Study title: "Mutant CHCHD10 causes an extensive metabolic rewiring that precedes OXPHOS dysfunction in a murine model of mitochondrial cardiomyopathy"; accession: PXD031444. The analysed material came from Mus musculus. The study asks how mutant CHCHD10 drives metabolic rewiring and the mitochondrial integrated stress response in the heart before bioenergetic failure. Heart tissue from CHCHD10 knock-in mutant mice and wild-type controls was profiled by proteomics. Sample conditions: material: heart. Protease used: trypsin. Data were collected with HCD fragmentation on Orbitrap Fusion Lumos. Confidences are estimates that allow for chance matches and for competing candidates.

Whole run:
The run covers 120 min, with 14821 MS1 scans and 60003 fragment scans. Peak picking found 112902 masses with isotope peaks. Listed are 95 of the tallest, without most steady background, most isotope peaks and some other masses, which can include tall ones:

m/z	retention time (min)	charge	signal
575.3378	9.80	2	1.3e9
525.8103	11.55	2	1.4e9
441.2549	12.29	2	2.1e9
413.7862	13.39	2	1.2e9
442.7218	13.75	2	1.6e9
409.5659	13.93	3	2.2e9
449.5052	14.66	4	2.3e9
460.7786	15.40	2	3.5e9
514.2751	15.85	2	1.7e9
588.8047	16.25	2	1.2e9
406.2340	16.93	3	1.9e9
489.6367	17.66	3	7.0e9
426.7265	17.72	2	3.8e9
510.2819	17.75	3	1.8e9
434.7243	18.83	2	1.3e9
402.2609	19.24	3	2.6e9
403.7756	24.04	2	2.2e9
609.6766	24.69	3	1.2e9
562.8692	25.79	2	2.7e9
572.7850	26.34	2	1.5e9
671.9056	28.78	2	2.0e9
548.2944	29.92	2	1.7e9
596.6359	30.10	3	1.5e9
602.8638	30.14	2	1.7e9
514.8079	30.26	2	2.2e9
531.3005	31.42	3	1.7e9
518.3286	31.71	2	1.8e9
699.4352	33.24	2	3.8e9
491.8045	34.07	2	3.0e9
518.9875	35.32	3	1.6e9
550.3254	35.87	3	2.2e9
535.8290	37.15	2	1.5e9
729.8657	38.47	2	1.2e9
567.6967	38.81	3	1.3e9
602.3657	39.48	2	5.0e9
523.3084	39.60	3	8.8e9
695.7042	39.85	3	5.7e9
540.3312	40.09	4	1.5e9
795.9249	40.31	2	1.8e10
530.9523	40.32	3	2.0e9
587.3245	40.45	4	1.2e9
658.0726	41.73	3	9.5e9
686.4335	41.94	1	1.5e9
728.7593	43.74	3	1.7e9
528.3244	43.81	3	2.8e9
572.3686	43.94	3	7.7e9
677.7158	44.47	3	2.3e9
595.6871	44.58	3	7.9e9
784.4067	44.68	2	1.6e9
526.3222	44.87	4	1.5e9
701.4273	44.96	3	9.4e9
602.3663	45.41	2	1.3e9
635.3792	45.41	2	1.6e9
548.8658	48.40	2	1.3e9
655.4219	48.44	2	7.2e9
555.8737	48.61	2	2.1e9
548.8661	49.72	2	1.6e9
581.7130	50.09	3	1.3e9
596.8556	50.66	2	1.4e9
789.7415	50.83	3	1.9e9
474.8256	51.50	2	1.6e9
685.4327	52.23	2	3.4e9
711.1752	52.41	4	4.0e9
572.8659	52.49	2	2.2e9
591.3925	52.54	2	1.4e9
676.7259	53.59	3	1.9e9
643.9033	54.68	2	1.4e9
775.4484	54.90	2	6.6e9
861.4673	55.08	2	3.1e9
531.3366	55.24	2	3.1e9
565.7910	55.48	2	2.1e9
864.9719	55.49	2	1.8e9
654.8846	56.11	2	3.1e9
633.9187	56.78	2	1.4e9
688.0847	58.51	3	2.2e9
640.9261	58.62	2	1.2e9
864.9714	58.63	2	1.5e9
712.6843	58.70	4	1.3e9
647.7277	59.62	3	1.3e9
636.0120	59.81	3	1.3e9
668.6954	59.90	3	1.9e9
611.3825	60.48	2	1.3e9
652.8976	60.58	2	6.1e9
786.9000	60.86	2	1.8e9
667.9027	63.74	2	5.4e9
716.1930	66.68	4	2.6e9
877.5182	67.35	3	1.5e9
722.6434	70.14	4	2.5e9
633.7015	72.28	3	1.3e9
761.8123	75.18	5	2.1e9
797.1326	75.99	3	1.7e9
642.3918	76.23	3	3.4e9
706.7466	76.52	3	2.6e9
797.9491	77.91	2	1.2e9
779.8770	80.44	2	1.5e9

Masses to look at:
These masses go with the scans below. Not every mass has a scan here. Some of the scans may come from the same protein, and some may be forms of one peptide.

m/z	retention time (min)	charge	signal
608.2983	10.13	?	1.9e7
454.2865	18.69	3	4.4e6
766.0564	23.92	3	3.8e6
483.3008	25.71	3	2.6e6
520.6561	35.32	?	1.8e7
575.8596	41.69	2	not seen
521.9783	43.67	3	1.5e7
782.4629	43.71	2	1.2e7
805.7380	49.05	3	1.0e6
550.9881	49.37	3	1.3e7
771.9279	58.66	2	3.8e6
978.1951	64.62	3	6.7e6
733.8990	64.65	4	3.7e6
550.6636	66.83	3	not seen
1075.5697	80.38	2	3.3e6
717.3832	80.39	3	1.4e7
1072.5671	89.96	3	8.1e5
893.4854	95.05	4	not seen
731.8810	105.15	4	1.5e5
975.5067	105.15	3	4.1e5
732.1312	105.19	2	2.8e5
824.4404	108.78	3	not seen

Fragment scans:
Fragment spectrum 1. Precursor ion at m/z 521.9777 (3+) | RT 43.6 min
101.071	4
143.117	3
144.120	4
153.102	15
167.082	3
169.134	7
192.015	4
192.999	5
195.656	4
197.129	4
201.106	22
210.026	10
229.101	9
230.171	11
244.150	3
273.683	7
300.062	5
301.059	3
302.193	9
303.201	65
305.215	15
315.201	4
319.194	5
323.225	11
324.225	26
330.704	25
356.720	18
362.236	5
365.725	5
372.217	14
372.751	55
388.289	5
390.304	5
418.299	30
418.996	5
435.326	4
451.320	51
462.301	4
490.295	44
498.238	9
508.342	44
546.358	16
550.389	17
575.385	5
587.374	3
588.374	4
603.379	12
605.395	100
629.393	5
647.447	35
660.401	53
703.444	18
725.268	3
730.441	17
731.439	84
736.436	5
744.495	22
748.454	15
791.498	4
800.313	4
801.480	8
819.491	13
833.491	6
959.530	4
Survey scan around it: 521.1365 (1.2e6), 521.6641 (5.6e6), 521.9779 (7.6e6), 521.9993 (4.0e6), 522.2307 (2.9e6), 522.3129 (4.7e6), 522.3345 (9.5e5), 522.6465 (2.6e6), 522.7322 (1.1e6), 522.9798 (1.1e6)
Candidate sequences:
  (+304.21)-GQIGAPMPGK(+304.21), 99%
Source protein: Pyruvate carboxylase, mitochondrial (Pc, Q05920)
Peak labels: y3 605.395, b5 731.439, y3^2+ 303.201, b4 660.401, y1 451.320, b2 490.295, y2 508.342, internal PM-28 201.106, a5 703.444, cleaved tag 305.215, b3 603.379, internal PM 229.101, y5 833.491, b1 362.236, y4 736.436, a3 575.385, b7 959.530, a2 462.301, y3-17 588.374, Q immonium 101.071

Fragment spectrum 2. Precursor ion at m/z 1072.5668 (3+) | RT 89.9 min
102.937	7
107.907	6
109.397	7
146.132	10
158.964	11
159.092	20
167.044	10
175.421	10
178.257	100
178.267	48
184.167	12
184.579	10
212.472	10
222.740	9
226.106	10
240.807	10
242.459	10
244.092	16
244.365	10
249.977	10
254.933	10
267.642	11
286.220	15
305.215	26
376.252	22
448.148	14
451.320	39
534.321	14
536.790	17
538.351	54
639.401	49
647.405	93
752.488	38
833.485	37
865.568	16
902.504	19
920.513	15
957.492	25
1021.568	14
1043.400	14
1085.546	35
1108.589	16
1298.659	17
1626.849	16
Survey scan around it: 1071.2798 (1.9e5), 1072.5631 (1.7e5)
Candidate sequences:
  (+304.21)-ATGLWSTSLQDVGVNGQC(+57.02)GDILTSK(+304.21), 99%
Source protein: FH1/FH2 domain-containing protein 3 (Fhod3, Q76LL6)
Peak labels: b4 647.405, y2 538.351, y3 639.401, y1 451.320, y4 752.488, b5 833.485, cleaved tag 305.215, b1 376.252, W immonium 159.092, b6-18 902.504, internal QD 244.092, b8 1108.589, y5 865.568, b6 920.513, b3 534.321, b7 1021.568

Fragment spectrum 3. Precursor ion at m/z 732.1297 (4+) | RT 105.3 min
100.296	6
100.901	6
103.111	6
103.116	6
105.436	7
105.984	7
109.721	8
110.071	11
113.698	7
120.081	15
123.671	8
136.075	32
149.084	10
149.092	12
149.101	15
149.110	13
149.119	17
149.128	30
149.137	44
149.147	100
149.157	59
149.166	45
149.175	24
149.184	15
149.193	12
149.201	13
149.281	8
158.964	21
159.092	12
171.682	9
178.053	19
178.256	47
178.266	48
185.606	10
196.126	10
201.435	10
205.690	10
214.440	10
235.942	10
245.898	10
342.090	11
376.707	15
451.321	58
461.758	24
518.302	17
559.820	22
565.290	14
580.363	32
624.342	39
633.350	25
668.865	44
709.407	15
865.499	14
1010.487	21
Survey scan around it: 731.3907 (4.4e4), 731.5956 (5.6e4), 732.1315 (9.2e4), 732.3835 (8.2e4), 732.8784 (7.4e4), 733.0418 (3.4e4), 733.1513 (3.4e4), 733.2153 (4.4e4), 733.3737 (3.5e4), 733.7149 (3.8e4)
Candidate sequences:
  (+304.21)-HYFIGITEAVWDYASGTEEK(+304.21) selected as M+1, 90%
Source protein: Ceruloplasmin (Cp, Q61147)
Peak labels: y1 451.321, b9^2+ 668.865, b8-18^2+ 624.342, y2 580.363, Y immonium 136.075, b8^2+ 633.350, b5^2+ 461.758, b7-18^2+ 559.820, b6^2+ 518.302, b3^2+ 376.707, y3 709.407, F immonium 120.081, b4 865.499, W immonium 159.092, H immonium 110.071

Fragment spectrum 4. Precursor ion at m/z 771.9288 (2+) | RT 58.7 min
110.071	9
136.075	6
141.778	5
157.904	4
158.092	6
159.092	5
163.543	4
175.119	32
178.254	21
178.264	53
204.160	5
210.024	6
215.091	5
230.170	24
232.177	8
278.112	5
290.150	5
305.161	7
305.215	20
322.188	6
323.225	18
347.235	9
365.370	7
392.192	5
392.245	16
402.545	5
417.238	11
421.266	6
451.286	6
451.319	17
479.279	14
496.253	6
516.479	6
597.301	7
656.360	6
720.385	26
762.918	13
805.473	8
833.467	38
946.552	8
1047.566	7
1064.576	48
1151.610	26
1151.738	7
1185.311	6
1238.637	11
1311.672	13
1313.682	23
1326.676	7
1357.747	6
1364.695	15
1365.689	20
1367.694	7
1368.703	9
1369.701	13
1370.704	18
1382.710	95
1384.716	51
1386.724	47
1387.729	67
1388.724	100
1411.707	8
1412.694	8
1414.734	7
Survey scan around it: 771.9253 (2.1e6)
Candidate sequences:
  (+304.21)-SSPSGLLTSSFR, 99%
Source protein: FH1/FH2 domain-containing protein 3 (Fhod3, Q76LL6)
Peak labels: y10 1064.576, b6 833.467, y1 175.119, b5 720.385, y11 1151.610, cleaved tag 305.215, b1 392.245, b2 479.279, precursor-18^2+ 762.918, b7 946.552, a6 805.473, y2-17 305.161, y5 597.301, y4 496.253, y2 322.188, y1-17 158.092, a2 451.286, y3-17 392.192

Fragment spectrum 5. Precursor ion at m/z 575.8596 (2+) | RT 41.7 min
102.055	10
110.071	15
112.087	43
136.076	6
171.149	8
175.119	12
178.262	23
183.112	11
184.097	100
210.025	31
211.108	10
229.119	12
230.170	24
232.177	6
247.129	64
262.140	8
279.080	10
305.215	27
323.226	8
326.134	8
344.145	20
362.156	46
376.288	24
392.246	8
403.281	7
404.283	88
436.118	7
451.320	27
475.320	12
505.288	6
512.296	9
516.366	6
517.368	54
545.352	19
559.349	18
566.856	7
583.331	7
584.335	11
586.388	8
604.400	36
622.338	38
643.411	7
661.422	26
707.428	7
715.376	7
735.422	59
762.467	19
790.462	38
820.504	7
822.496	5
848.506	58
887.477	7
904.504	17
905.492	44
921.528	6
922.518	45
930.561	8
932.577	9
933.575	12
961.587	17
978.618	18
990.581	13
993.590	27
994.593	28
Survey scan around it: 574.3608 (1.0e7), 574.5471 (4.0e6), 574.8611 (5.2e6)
Candidate sequences: unidentified

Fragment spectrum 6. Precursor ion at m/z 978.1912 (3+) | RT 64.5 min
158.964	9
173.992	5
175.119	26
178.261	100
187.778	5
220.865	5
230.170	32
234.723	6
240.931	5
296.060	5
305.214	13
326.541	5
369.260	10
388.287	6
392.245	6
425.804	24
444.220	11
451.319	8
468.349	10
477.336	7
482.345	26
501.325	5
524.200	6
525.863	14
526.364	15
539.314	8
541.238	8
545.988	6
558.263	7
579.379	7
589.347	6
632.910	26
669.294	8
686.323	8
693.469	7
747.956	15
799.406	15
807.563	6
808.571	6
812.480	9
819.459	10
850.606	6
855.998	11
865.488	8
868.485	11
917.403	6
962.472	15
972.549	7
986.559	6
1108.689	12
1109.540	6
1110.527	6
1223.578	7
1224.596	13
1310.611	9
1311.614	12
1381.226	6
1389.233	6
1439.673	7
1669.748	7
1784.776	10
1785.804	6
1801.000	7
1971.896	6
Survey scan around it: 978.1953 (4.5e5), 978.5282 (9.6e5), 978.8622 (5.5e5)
Candidate sequences:
  (+304.21)-K(+304.21)LISVDTEQSNFYLQNGPDR, 99%
Source protein: Ceruloplasmin (Cp, Q61147)
Peak labels: b6^2+ 632.910, b3^2+ 482.345, y1 175.119, b2^2+ 425.804, y8 962.472, b4^2+ isotope 526.364, y7 799.406, b8^2+ 747.956, b4^2+ 525.863, cleaved tag 305.214, y11 isotope 1311.614, y4 444.220, b1^2+ 369.260, y11 1310.611, y6 686.323, y6-17 669.294, y5-17 541.238, y10 1223.578, y5 558.263, b2 850.606, y9 1109.540

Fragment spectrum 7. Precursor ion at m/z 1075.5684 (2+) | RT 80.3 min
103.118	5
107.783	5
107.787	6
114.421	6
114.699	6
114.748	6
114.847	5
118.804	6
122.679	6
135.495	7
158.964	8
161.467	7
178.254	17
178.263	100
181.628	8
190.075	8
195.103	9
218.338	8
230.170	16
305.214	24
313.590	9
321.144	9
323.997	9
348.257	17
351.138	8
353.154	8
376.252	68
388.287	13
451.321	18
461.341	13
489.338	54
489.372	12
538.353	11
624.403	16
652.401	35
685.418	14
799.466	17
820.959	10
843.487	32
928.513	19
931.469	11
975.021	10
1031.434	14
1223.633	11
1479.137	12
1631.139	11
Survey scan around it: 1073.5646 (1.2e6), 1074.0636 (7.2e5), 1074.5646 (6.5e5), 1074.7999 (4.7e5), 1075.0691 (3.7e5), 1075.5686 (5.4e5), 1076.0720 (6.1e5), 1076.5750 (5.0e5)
Candidate sequences:
  (+304.21)-ALYFEYTDGTFSK(+304.21), 99%
Source protein: Ceruloplasmin (Cp, Q61147)
Peak labels: b1 376.252, b2 489.338, b3 652.401, y5 843.487, cleaved tag 305.214, b5 928.513, y1 451.321, b4 799.466, a1 348.257, a3 624.403, y3 685.418, a2 461.341, y2 538.353

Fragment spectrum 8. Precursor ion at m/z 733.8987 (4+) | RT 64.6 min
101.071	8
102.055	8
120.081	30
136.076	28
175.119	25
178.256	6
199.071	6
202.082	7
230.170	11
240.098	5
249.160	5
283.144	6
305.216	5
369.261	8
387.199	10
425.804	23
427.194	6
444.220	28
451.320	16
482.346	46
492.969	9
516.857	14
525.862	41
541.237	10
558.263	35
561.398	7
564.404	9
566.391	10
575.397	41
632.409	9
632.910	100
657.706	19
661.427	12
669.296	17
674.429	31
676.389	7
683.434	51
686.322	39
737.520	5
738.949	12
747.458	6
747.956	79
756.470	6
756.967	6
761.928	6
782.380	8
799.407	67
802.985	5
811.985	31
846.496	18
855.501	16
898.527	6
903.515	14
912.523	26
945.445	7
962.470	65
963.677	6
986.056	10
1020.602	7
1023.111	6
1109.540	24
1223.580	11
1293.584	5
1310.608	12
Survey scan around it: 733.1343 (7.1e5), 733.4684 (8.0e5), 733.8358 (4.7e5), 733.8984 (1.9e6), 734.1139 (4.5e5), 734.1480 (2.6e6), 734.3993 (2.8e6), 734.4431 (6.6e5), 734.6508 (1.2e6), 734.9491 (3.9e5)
The same neutral mass as scan 6, in a different charge state and at about the same time. Shared peaks include scan 6's y4, y5, y6, y7, y8, y9, y10 and y11.
Candidate sequences:
  (+304.21)-K(+304.21)LISVDTEQSNFYLQNGPDR, 99%
Source protein: Ceruloplasmin (Cp, Q61147)
Peak labels: b6^2+ 632.910, b8^2+ 747.956, y7 799.407, y8 962.470, b7^2+ 683.434, b3^2+ 482.346, b4^2+ 525.862, b5^2+ 575.397, y6 686.322, y5 558.263, b9^2+ 811.985, b7-18^2+ 674.429, F immonium 120.081, y4 444.220, Y immonium 136.076, b11^2+ 912.523, y1 175.119, y9 1109.540, b2^2+ 425.804, b10-18^2+ 846.496, y6-17 669.296, b10^2+ 855.501, b4-18^2+ 516.857, b11-18^2+ 903.515, y11 1310.608, b8-18^2+ 738.949, y10 1223.580, b12^2+ 986.056, y5-17 541.237, b5-18^2+ 566.391, y3 387.199, y7-17 782.380, Q immonium 101.071, b1^2+ 369.261, E immonium 102.055, y8-17 945.445, internal SN 202.082, b3 963.677, y4-17 427.194, b1 737.520, cleaved tag 305.216, y11-17 1293.584, b9-18^2+ 802.985

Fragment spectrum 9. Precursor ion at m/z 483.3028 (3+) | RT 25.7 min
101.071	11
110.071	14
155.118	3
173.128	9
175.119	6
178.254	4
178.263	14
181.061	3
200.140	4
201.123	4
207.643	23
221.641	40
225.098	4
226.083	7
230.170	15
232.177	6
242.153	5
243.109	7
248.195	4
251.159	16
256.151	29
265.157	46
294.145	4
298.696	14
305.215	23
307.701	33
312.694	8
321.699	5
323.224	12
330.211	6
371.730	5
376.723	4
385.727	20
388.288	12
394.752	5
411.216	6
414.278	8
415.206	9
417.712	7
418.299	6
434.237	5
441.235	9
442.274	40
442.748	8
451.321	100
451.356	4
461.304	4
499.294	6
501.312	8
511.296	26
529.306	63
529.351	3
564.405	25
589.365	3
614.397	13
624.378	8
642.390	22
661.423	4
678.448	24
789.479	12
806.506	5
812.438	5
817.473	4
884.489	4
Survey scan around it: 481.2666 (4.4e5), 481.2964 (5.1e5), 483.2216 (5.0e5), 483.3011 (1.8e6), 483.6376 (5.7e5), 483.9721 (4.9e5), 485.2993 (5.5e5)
Candidate sequences:
  (+304.21)-HSIQNIK(+304.21), 99%
Source protein: FH1/FH2 domain-containing protein 3 (Fhod3, Q76LL6)
Peak labels: y1 451.321, b2 529.306, b2^2+ 265.157, b1^2+ 221.641, b1 442.274, b2-18^2+ 256.151, b2-18 511.296, y2 564.405, y3 678.448, cleaved tag 305.215, b3 642.390, b4^2+ 385.727, H immonium 110.071, a3 614.397, y4-17 789.479, Q immonium 101.071, internal SI-28 173.128, a2 501.312, a1 414.278, b3-18 624.378, b3-18^2+ 312.694, b5^2+ 442.748, internal QN 243.109, b6^2+ 499.294, b5-17^2+ 434.237, b3^2+ 321.699, y4 806.506, y3-17 661.423, b4-18^2+ 376.723, b5 884.489, internal SI 201.123

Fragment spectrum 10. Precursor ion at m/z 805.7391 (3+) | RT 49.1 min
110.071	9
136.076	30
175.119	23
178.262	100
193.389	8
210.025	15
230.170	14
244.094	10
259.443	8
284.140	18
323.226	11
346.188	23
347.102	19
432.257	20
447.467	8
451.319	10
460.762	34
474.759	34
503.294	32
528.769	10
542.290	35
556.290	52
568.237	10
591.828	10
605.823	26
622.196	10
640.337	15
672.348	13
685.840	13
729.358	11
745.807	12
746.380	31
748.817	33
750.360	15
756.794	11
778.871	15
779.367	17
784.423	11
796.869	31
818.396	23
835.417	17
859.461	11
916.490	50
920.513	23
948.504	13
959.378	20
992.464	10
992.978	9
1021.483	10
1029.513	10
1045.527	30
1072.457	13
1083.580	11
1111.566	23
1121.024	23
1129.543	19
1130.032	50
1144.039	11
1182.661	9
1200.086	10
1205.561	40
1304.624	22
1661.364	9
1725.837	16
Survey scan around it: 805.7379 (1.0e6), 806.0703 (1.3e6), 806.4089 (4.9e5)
Candidate sequences:
  (+304.21)-RDDSGIYVC(+57.02)EGINEAGISR, 99%
Source protein: Vascular cell adhesion protein 1 (Vcam1, P29533)
Peak labels: b7^2+ 556.290, y9 916.490, y11 1205.561, b6^2+ 474.759, y5 503.294, y7 746.380, y10 1045.527, Y immonium 136.076, b8^2+ 605.823, b5-17 818.396, b3^2+ 346.188, y1 175.119, b7 1111.566, a6 920.513, y12 1304.624, y4 432.257, internal C(+57.02)EG 347.102, b11^2+ isotope 779.367, b5 835.417, b11^2+ 778.871, b10^2+ 750.360, b6 948.504, b9^2+ 685.840, y7-17 729.358, a7 1083.580, y8 859.461, internal NE 244.094, b15^2+ 992.464

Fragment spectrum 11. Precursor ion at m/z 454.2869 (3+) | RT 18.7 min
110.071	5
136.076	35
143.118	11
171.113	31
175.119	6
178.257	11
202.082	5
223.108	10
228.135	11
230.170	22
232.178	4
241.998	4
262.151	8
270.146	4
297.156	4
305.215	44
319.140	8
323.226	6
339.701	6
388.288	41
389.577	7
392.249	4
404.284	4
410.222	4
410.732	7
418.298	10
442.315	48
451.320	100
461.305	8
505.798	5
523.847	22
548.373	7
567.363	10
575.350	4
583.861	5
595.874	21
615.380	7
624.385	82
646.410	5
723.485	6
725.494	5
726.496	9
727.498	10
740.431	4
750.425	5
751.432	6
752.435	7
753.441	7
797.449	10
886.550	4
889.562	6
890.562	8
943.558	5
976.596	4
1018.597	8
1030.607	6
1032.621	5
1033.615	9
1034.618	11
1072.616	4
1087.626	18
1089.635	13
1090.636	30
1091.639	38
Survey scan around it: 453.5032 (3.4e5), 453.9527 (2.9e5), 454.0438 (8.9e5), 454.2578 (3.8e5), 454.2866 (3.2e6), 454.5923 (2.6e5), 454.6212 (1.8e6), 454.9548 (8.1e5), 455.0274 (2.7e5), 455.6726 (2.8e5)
Candidate sequences:
  IGGSYK(+304.21)K(+304.21), 99%
Source protein: Ceruloplasmin (Cp, Q61147)
Peak labels: y1 451.320, y6^2+ 624.385, y2^2+ 442.315, cleaved tag 305.215, Y immonium 136.076, b2 171.113, y3^2+ 523.847, y5^2+ 595.874, b3 228.135, a2 143.118, y4^2+ 567.363, y6-18^2+ 615.380, internal GGS 202.082, internal GSYK(+304.21) 740.431, b4-18 297.156

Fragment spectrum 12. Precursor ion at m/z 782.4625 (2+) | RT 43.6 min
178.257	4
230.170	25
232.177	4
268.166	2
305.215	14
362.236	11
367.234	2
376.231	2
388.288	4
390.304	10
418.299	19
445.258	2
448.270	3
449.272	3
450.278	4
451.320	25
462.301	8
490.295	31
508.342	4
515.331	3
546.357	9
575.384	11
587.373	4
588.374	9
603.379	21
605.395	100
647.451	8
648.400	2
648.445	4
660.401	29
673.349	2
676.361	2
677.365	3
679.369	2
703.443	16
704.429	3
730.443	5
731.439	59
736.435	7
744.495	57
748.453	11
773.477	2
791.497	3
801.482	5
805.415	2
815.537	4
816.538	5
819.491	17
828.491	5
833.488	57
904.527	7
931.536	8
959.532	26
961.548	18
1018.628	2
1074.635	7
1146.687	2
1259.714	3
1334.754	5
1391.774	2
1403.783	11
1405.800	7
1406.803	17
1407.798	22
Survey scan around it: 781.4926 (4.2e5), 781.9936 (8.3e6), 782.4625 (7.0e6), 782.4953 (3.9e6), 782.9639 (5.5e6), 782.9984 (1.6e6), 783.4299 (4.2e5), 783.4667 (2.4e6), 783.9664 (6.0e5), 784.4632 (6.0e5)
Same neutral mass as scan 1, at another charge and at about the same time. The peaks in common include that scan's b4, b5, b7, y1, y2, y3, y4 and y5.
Candidate sequences:
  (+304.21)-GQIGAPMPGK(+304.21), 99%
Source protein: Pyruvate carboxylase, mitochondrial (Pc, Q05920)
Peak labels: y3 605.395, b5 731.439, y5 833.488, b2 490.295, b4 660.401, b7 959.532, y1 451.320, b3 603.379, y7 961.548, a5 703.443, cleaved tag 305.215, b1 362.236, a3 575.384, y3-17 588.374, a2 462.301, a7 931.536, y6 904.527, y4 736.435, y8 1074.635, b6 828.491, y2 508.342
Probable co-eluting peptide: (+304.21)-IQTTAPPVK(+304.21), 2+, precursor 781.99. Ions: b2 546.357, y4 744.495, b4 748.453, y5 815.537, b5 819.491

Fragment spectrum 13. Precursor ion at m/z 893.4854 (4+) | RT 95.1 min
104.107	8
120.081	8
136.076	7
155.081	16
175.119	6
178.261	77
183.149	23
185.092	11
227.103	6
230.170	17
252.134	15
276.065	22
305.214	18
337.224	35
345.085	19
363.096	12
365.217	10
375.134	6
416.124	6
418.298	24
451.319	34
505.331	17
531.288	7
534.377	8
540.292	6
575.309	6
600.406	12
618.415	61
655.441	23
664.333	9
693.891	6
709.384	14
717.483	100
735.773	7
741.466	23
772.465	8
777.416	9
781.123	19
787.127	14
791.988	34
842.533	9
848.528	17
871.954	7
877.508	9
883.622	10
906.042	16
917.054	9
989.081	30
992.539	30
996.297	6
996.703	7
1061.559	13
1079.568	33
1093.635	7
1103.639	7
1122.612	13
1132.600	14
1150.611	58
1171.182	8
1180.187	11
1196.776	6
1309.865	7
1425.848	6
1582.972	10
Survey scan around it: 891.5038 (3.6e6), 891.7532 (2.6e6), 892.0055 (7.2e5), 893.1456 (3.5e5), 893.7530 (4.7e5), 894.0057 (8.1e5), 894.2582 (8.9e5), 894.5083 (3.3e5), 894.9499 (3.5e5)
Candidate sequences: not identified
Several fragments fit a peptide of similar m/z: (+304.21)-LSLVC(+57.02)DSAPGPITM(+15.99)DLTGDLEALK(+304.21)K(+304.21), 4+, precursor 894.00. Ions: y1 451.319, b2 505.331, b3 618.415, b4 717.483, b5 877.508, y2 883.622, b6 992.539, y3 996.703, b7 1079.568, b8 1150.611, y6 1309.865, y9 1582.972

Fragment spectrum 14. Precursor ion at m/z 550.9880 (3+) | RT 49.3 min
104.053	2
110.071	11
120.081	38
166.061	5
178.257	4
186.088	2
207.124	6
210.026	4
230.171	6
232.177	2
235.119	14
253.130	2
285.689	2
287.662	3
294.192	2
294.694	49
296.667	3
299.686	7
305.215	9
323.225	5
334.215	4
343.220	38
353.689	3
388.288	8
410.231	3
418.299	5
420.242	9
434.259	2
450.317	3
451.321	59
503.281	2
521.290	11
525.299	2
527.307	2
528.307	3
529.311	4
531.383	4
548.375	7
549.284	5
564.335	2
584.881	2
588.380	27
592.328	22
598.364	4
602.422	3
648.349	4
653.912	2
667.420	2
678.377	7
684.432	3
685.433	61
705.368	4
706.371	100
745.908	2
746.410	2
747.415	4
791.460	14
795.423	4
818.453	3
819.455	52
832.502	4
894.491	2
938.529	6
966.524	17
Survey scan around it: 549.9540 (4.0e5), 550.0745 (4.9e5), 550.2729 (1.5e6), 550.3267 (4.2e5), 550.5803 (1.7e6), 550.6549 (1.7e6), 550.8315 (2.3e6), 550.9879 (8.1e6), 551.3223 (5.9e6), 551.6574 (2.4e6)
Candidate sequences:
  (+304.21)-DTANLFPHK(+304.21), 99%
Source protein: Ceruloplasmin (Cp, Q61147)
Peak labels: b4 706.371, y3 685.433, y1 451.321, b5 819.455, y2^2+ 294.694, F immonium 120.081, y3^2+ 343.220, y2 588.380, b3 592.328, b6 966.524, a5 791.460, internal PH 235.119, H immonium 110.071, b2 521.290, b1 420.242, cleaved tag 305.215, a4 678.377, a6 938.529, internal PH-28 207.124, y4 832.502, b2-18 503.281, y3-18 667.420, internal AN 186.088, a3 564.335

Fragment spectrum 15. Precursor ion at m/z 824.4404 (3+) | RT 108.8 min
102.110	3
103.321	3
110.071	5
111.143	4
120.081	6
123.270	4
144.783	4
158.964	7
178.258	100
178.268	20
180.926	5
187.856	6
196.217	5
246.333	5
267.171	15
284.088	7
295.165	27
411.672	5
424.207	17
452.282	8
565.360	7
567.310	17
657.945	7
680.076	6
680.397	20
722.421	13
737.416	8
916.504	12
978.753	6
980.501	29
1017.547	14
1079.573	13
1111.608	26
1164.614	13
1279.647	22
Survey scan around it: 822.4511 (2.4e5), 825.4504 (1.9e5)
Candidate sequences:
  (+304.21)-FDLGQDVIDFTGHSLALYR, 90%
Source protein: Rab GDP dissociation inhibitor beta (Gdi2, Q61598)
Peak labels: b6 980.501, y11 1279.647, b3 680.397, b2 567.310, y9 1017.547, y10 1164.614, y6 722.421, b7 1079.573, y8 916.504, b4 737.416, b1 452.282, F immonium 120.081, H immonium 110.071

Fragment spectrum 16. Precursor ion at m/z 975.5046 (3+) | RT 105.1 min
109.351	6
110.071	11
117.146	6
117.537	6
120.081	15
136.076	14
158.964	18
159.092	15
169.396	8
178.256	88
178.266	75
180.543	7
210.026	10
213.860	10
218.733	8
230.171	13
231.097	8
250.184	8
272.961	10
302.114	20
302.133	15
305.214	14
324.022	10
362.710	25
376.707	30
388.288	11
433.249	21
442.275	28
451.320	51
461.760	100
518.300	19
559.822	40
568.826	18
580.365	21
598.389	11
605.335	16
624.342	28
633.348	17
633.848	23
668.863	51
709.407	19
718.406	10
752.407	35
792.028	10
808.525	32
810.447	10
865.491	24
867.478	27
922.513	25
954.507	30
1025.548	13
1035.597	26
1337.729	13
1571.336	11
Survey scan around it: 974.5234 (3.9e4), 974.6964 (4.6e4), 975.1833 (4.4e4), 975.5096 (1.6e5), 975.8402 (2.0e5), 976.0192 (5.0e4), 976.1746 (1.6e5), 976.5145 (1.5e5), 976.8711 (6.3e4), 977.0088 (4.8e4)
Candidate sequences:
  (+304.21)-HYFIGITEAVWDYASGTEEK(+304.21), 99%
Source protein: Ceruloplasmin (Cp, Q61147)
Peak labels: b5^2+ 461.760, b9^2+ 668.863, y1 451.320, b7-18^2+ 559.822, b3 752.407, b3^2+ 376.707, y6 954.507, b8-18^2+ 624.342, b1 442.275, y5 867.478, b6 1035.597, b5 922.513, b4 865.491, b8^2+ isotope 633.848, b4^2+ 433.249, y2 580.365, internal WD 302.114, b6^2+ 518.300, y3 709.407, b7^2+ 568.826, b8^2+ 633.348, b2 605.335, F immonium 120.081, internal TEA 302.133, W immonium 159.092, Y immonium 136.076, cleaved tag 305.214, y7 1025.548, H immonium 110.071, y4 810.447, b10^2+ 718.406, internal TE 231.097

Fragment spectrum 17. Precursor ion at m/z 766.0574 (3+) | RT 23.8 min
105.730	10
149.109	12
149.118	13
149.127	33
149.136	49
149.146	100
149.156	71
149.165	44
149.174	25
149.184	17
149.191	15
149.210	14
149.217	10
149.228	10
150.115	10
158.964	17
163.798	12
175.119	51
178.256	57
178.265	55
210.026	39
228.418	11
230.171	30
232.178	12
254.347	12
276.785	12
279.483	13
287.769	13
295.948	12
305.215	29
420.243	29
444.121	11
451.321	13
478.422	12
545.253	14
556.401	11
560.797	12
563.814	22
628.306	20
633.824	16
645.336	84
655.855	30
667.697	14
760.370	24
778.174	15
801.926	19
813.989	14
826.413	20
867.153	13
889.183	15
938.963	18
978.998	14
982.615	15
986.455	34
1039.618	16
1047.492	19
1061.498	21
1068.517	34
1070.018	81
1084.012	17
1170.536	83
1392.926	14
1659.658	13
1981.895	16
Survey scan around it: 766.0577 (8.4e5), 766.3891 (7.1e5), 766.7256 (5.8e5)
Candidate sequences:
  (+304.21)-DC(+57.02)NK(+304.21)PSPEDNIQDR, 99%
Source protein: Ceruloplasmin (Cp, Q61147)
Peak labels: y5 645.336, y10 1170.536, y1 175.119, y8 986.455, b6^2+ 655.855, cleaved tag 305.215, b1 420.243, y6 760.370, b4^2+ 563.814, b9^2+ 826.413, y5-17 628.306, y11^2+ 801.926, y13^2+ 938.963

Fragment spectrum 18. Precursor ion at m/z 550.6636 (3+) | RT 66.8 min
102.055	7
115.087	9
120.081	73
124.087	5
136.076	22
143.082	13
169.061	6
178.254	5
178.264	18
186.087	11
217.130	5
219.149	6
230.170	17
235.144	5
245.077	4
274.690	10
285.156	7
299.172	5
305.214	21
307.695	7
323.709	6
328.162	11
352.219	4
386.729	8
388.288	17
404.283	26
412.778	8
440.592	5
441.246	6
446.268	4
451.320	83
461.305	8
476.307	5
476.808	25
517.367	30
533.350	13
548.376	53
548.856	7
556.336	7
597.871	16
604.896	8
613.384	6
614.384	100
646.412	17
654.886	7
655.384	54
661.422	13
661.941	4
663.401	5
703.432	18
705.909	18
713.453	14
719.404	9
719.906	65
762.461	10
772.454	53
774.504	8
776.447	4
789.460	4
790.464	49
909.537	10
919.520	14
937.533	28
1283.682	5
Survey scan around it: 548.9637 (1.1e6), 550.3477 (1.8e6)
Candidate sequences:
  (+304.21)-VIEGSFVYK(+304.21), 99%
Source protein: Rab GDP dissociation inhibitor beta (Gdi2, Q61598)
Peak labels: y2 614.384, y1 451.320, F immonium 120.081, b5-18 772.454, b5 790.464, b2 517.367, b6 937.533, b1 404.283, Y immonium 136.076, cleaved tag 305.214, b4 703.432, b3 646.412, y3 713.453, b6-18 919.520, a6 909.537, y2^2+ 307.695, E immonium 102.055

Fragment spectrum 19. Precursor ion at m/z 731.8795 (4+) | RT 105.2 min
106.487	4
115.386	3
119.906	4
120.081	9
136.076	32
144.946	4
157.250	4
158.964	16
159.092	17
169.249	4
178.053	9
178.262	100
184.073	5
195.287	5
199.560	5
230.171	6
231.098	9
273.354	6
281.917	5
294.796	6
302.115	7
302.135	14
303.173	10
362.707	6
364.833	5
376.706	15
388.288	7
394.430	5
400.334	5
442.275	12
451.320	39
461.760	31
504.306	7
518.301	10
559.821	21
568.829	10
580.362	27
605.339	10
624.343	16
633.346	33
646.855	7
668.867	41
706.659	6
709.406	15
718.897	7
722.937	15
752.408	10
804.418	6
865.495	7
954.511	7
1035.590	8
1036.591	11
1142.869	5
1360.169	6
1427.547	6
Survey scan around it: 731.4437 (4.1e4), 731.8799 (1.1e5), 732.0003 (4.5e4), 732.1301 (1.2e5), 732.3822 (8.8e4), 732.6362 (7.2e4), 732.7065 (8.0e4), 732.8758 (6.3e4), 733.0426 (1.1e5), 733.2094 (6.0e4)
Same neutral mass as scan 16, in a different charge state and at about the same time. The peaks in common include scan 16's b6^2+, b7^2+, b8^2+, b9^2+, y1, y2, y3 and y6.
Candidate sequences:
  (+304.21)-HYFIGITEAVWDYASGTEEK(+304.21), 99%
Source protein: Ceruloplasmin (Cp, Q61147)
Peak labels: b9^2+ 668.867, y1 451.320, b8^2+ 633.346, Y immonium 136.076, b5^2+ 461.760, y2 580.362, b7-18^2+ 559.821, W immonium 159.092, b8-18^2+ 624.343, b3^2+ 376.706, y3 709.406, internal TEA 302.135, b1 442.275, b2^2+ 303.173, b7^2+ 568.829, b3 752.408, b2 605.339, b6^2+ 518.301, F immonium 120.081, internal TE 231.098, b6 1035.590, b4 865.495, y6 954.511, internal WD 302.115

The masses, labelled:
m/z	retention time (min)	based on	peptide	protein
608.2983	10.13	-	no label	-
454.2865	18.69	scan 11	IGGSYK(+304.21)K(+304.21)	Cp
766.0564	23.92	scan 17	(+304.21)-DC(+57.02)NK(+304.21)PSPEDNIQDR	Cp
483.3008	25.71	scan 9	(+304.21)-HSIQNIK(+304.21)	Fhod3
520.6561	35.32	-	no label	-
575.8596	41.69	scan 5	no label	-
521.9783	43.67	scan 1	(+304.21)-GQIGAPMPGK(+304.21)	Pc
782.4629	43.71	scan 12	(+304.21)-GQIGAPMPGK(+304.21)	Pc
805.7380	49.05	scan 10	(+304.21)-RDDSGIYVC(+57.02)EGINEAGISR	Vcam1
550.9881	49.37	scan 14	(+304.21)-DTANLFPHK(+304.21)	Cp
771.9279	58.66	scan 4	(+304.21)-SSPSGLLTSSFR	Fhod3
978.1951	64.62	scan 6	(+304.21)-K(+304.21)LISVDTEQSNFYLQNGPDR	Cp
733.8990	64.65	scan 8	(+304.21)-K(+304.21)LISVDTEQSNFYLQNGPDR	Cp
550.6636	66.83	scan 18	(+304.21)-VIEGSFVYK(+304.21)	Gdi2
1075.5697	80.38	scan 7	(+304.21)-ALYFEYTDGTFSK(+304.21)	Cp
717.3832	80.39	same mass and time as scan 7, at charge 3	(+304.21)-ALYFEYTDGTFSK(+304.21)	Cp
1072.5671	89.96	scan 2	(+304.21)-ATGLWSTSLQDVGVNGQC(+57.02)GDILTSK(+304.21)	Fhod3
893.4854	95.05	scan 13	no label	-
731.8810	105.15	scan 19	(+304.21)-HYFIGITEAVWDYASGTEEK(+304.21)	Cp
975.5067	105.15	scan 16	(+304.21)-HYFIGITEAVWDYASGTEEK(+304.21)	Cp
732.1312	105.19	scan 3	(+304.21)-HYFIGITEAVWDYASGTEEK(+304.21) selected as M+1	Cp
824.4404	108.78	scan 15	(+304.21)-FDLGQDVIDFTGHSLALYR	Gdi2

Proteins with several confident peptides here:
- Scans 2, 4 and 9: 3 peptides of FH1/FH2 domain-containing protein 3 (Fhod3, Q76LL6). These scans cover residues 366-372, 587-598 and 809-833 of its 1578 residues.
- Scans 3, 6, 7, 8, 11, 14, 16, 17 and 19: 6 peptides of Ceruloplasmin (Cp, Q61147). These scans cover residues 23-62, 70-82, 355-368, 415-421 and 668-676 of its 1061 residues.
- Scans 15 and 18: 2 peptides of Rab GDP dissociation inhibitor beta (Gdi2, Q61598). These scans cover residues 104-112 and 175-193 of its 445 residues.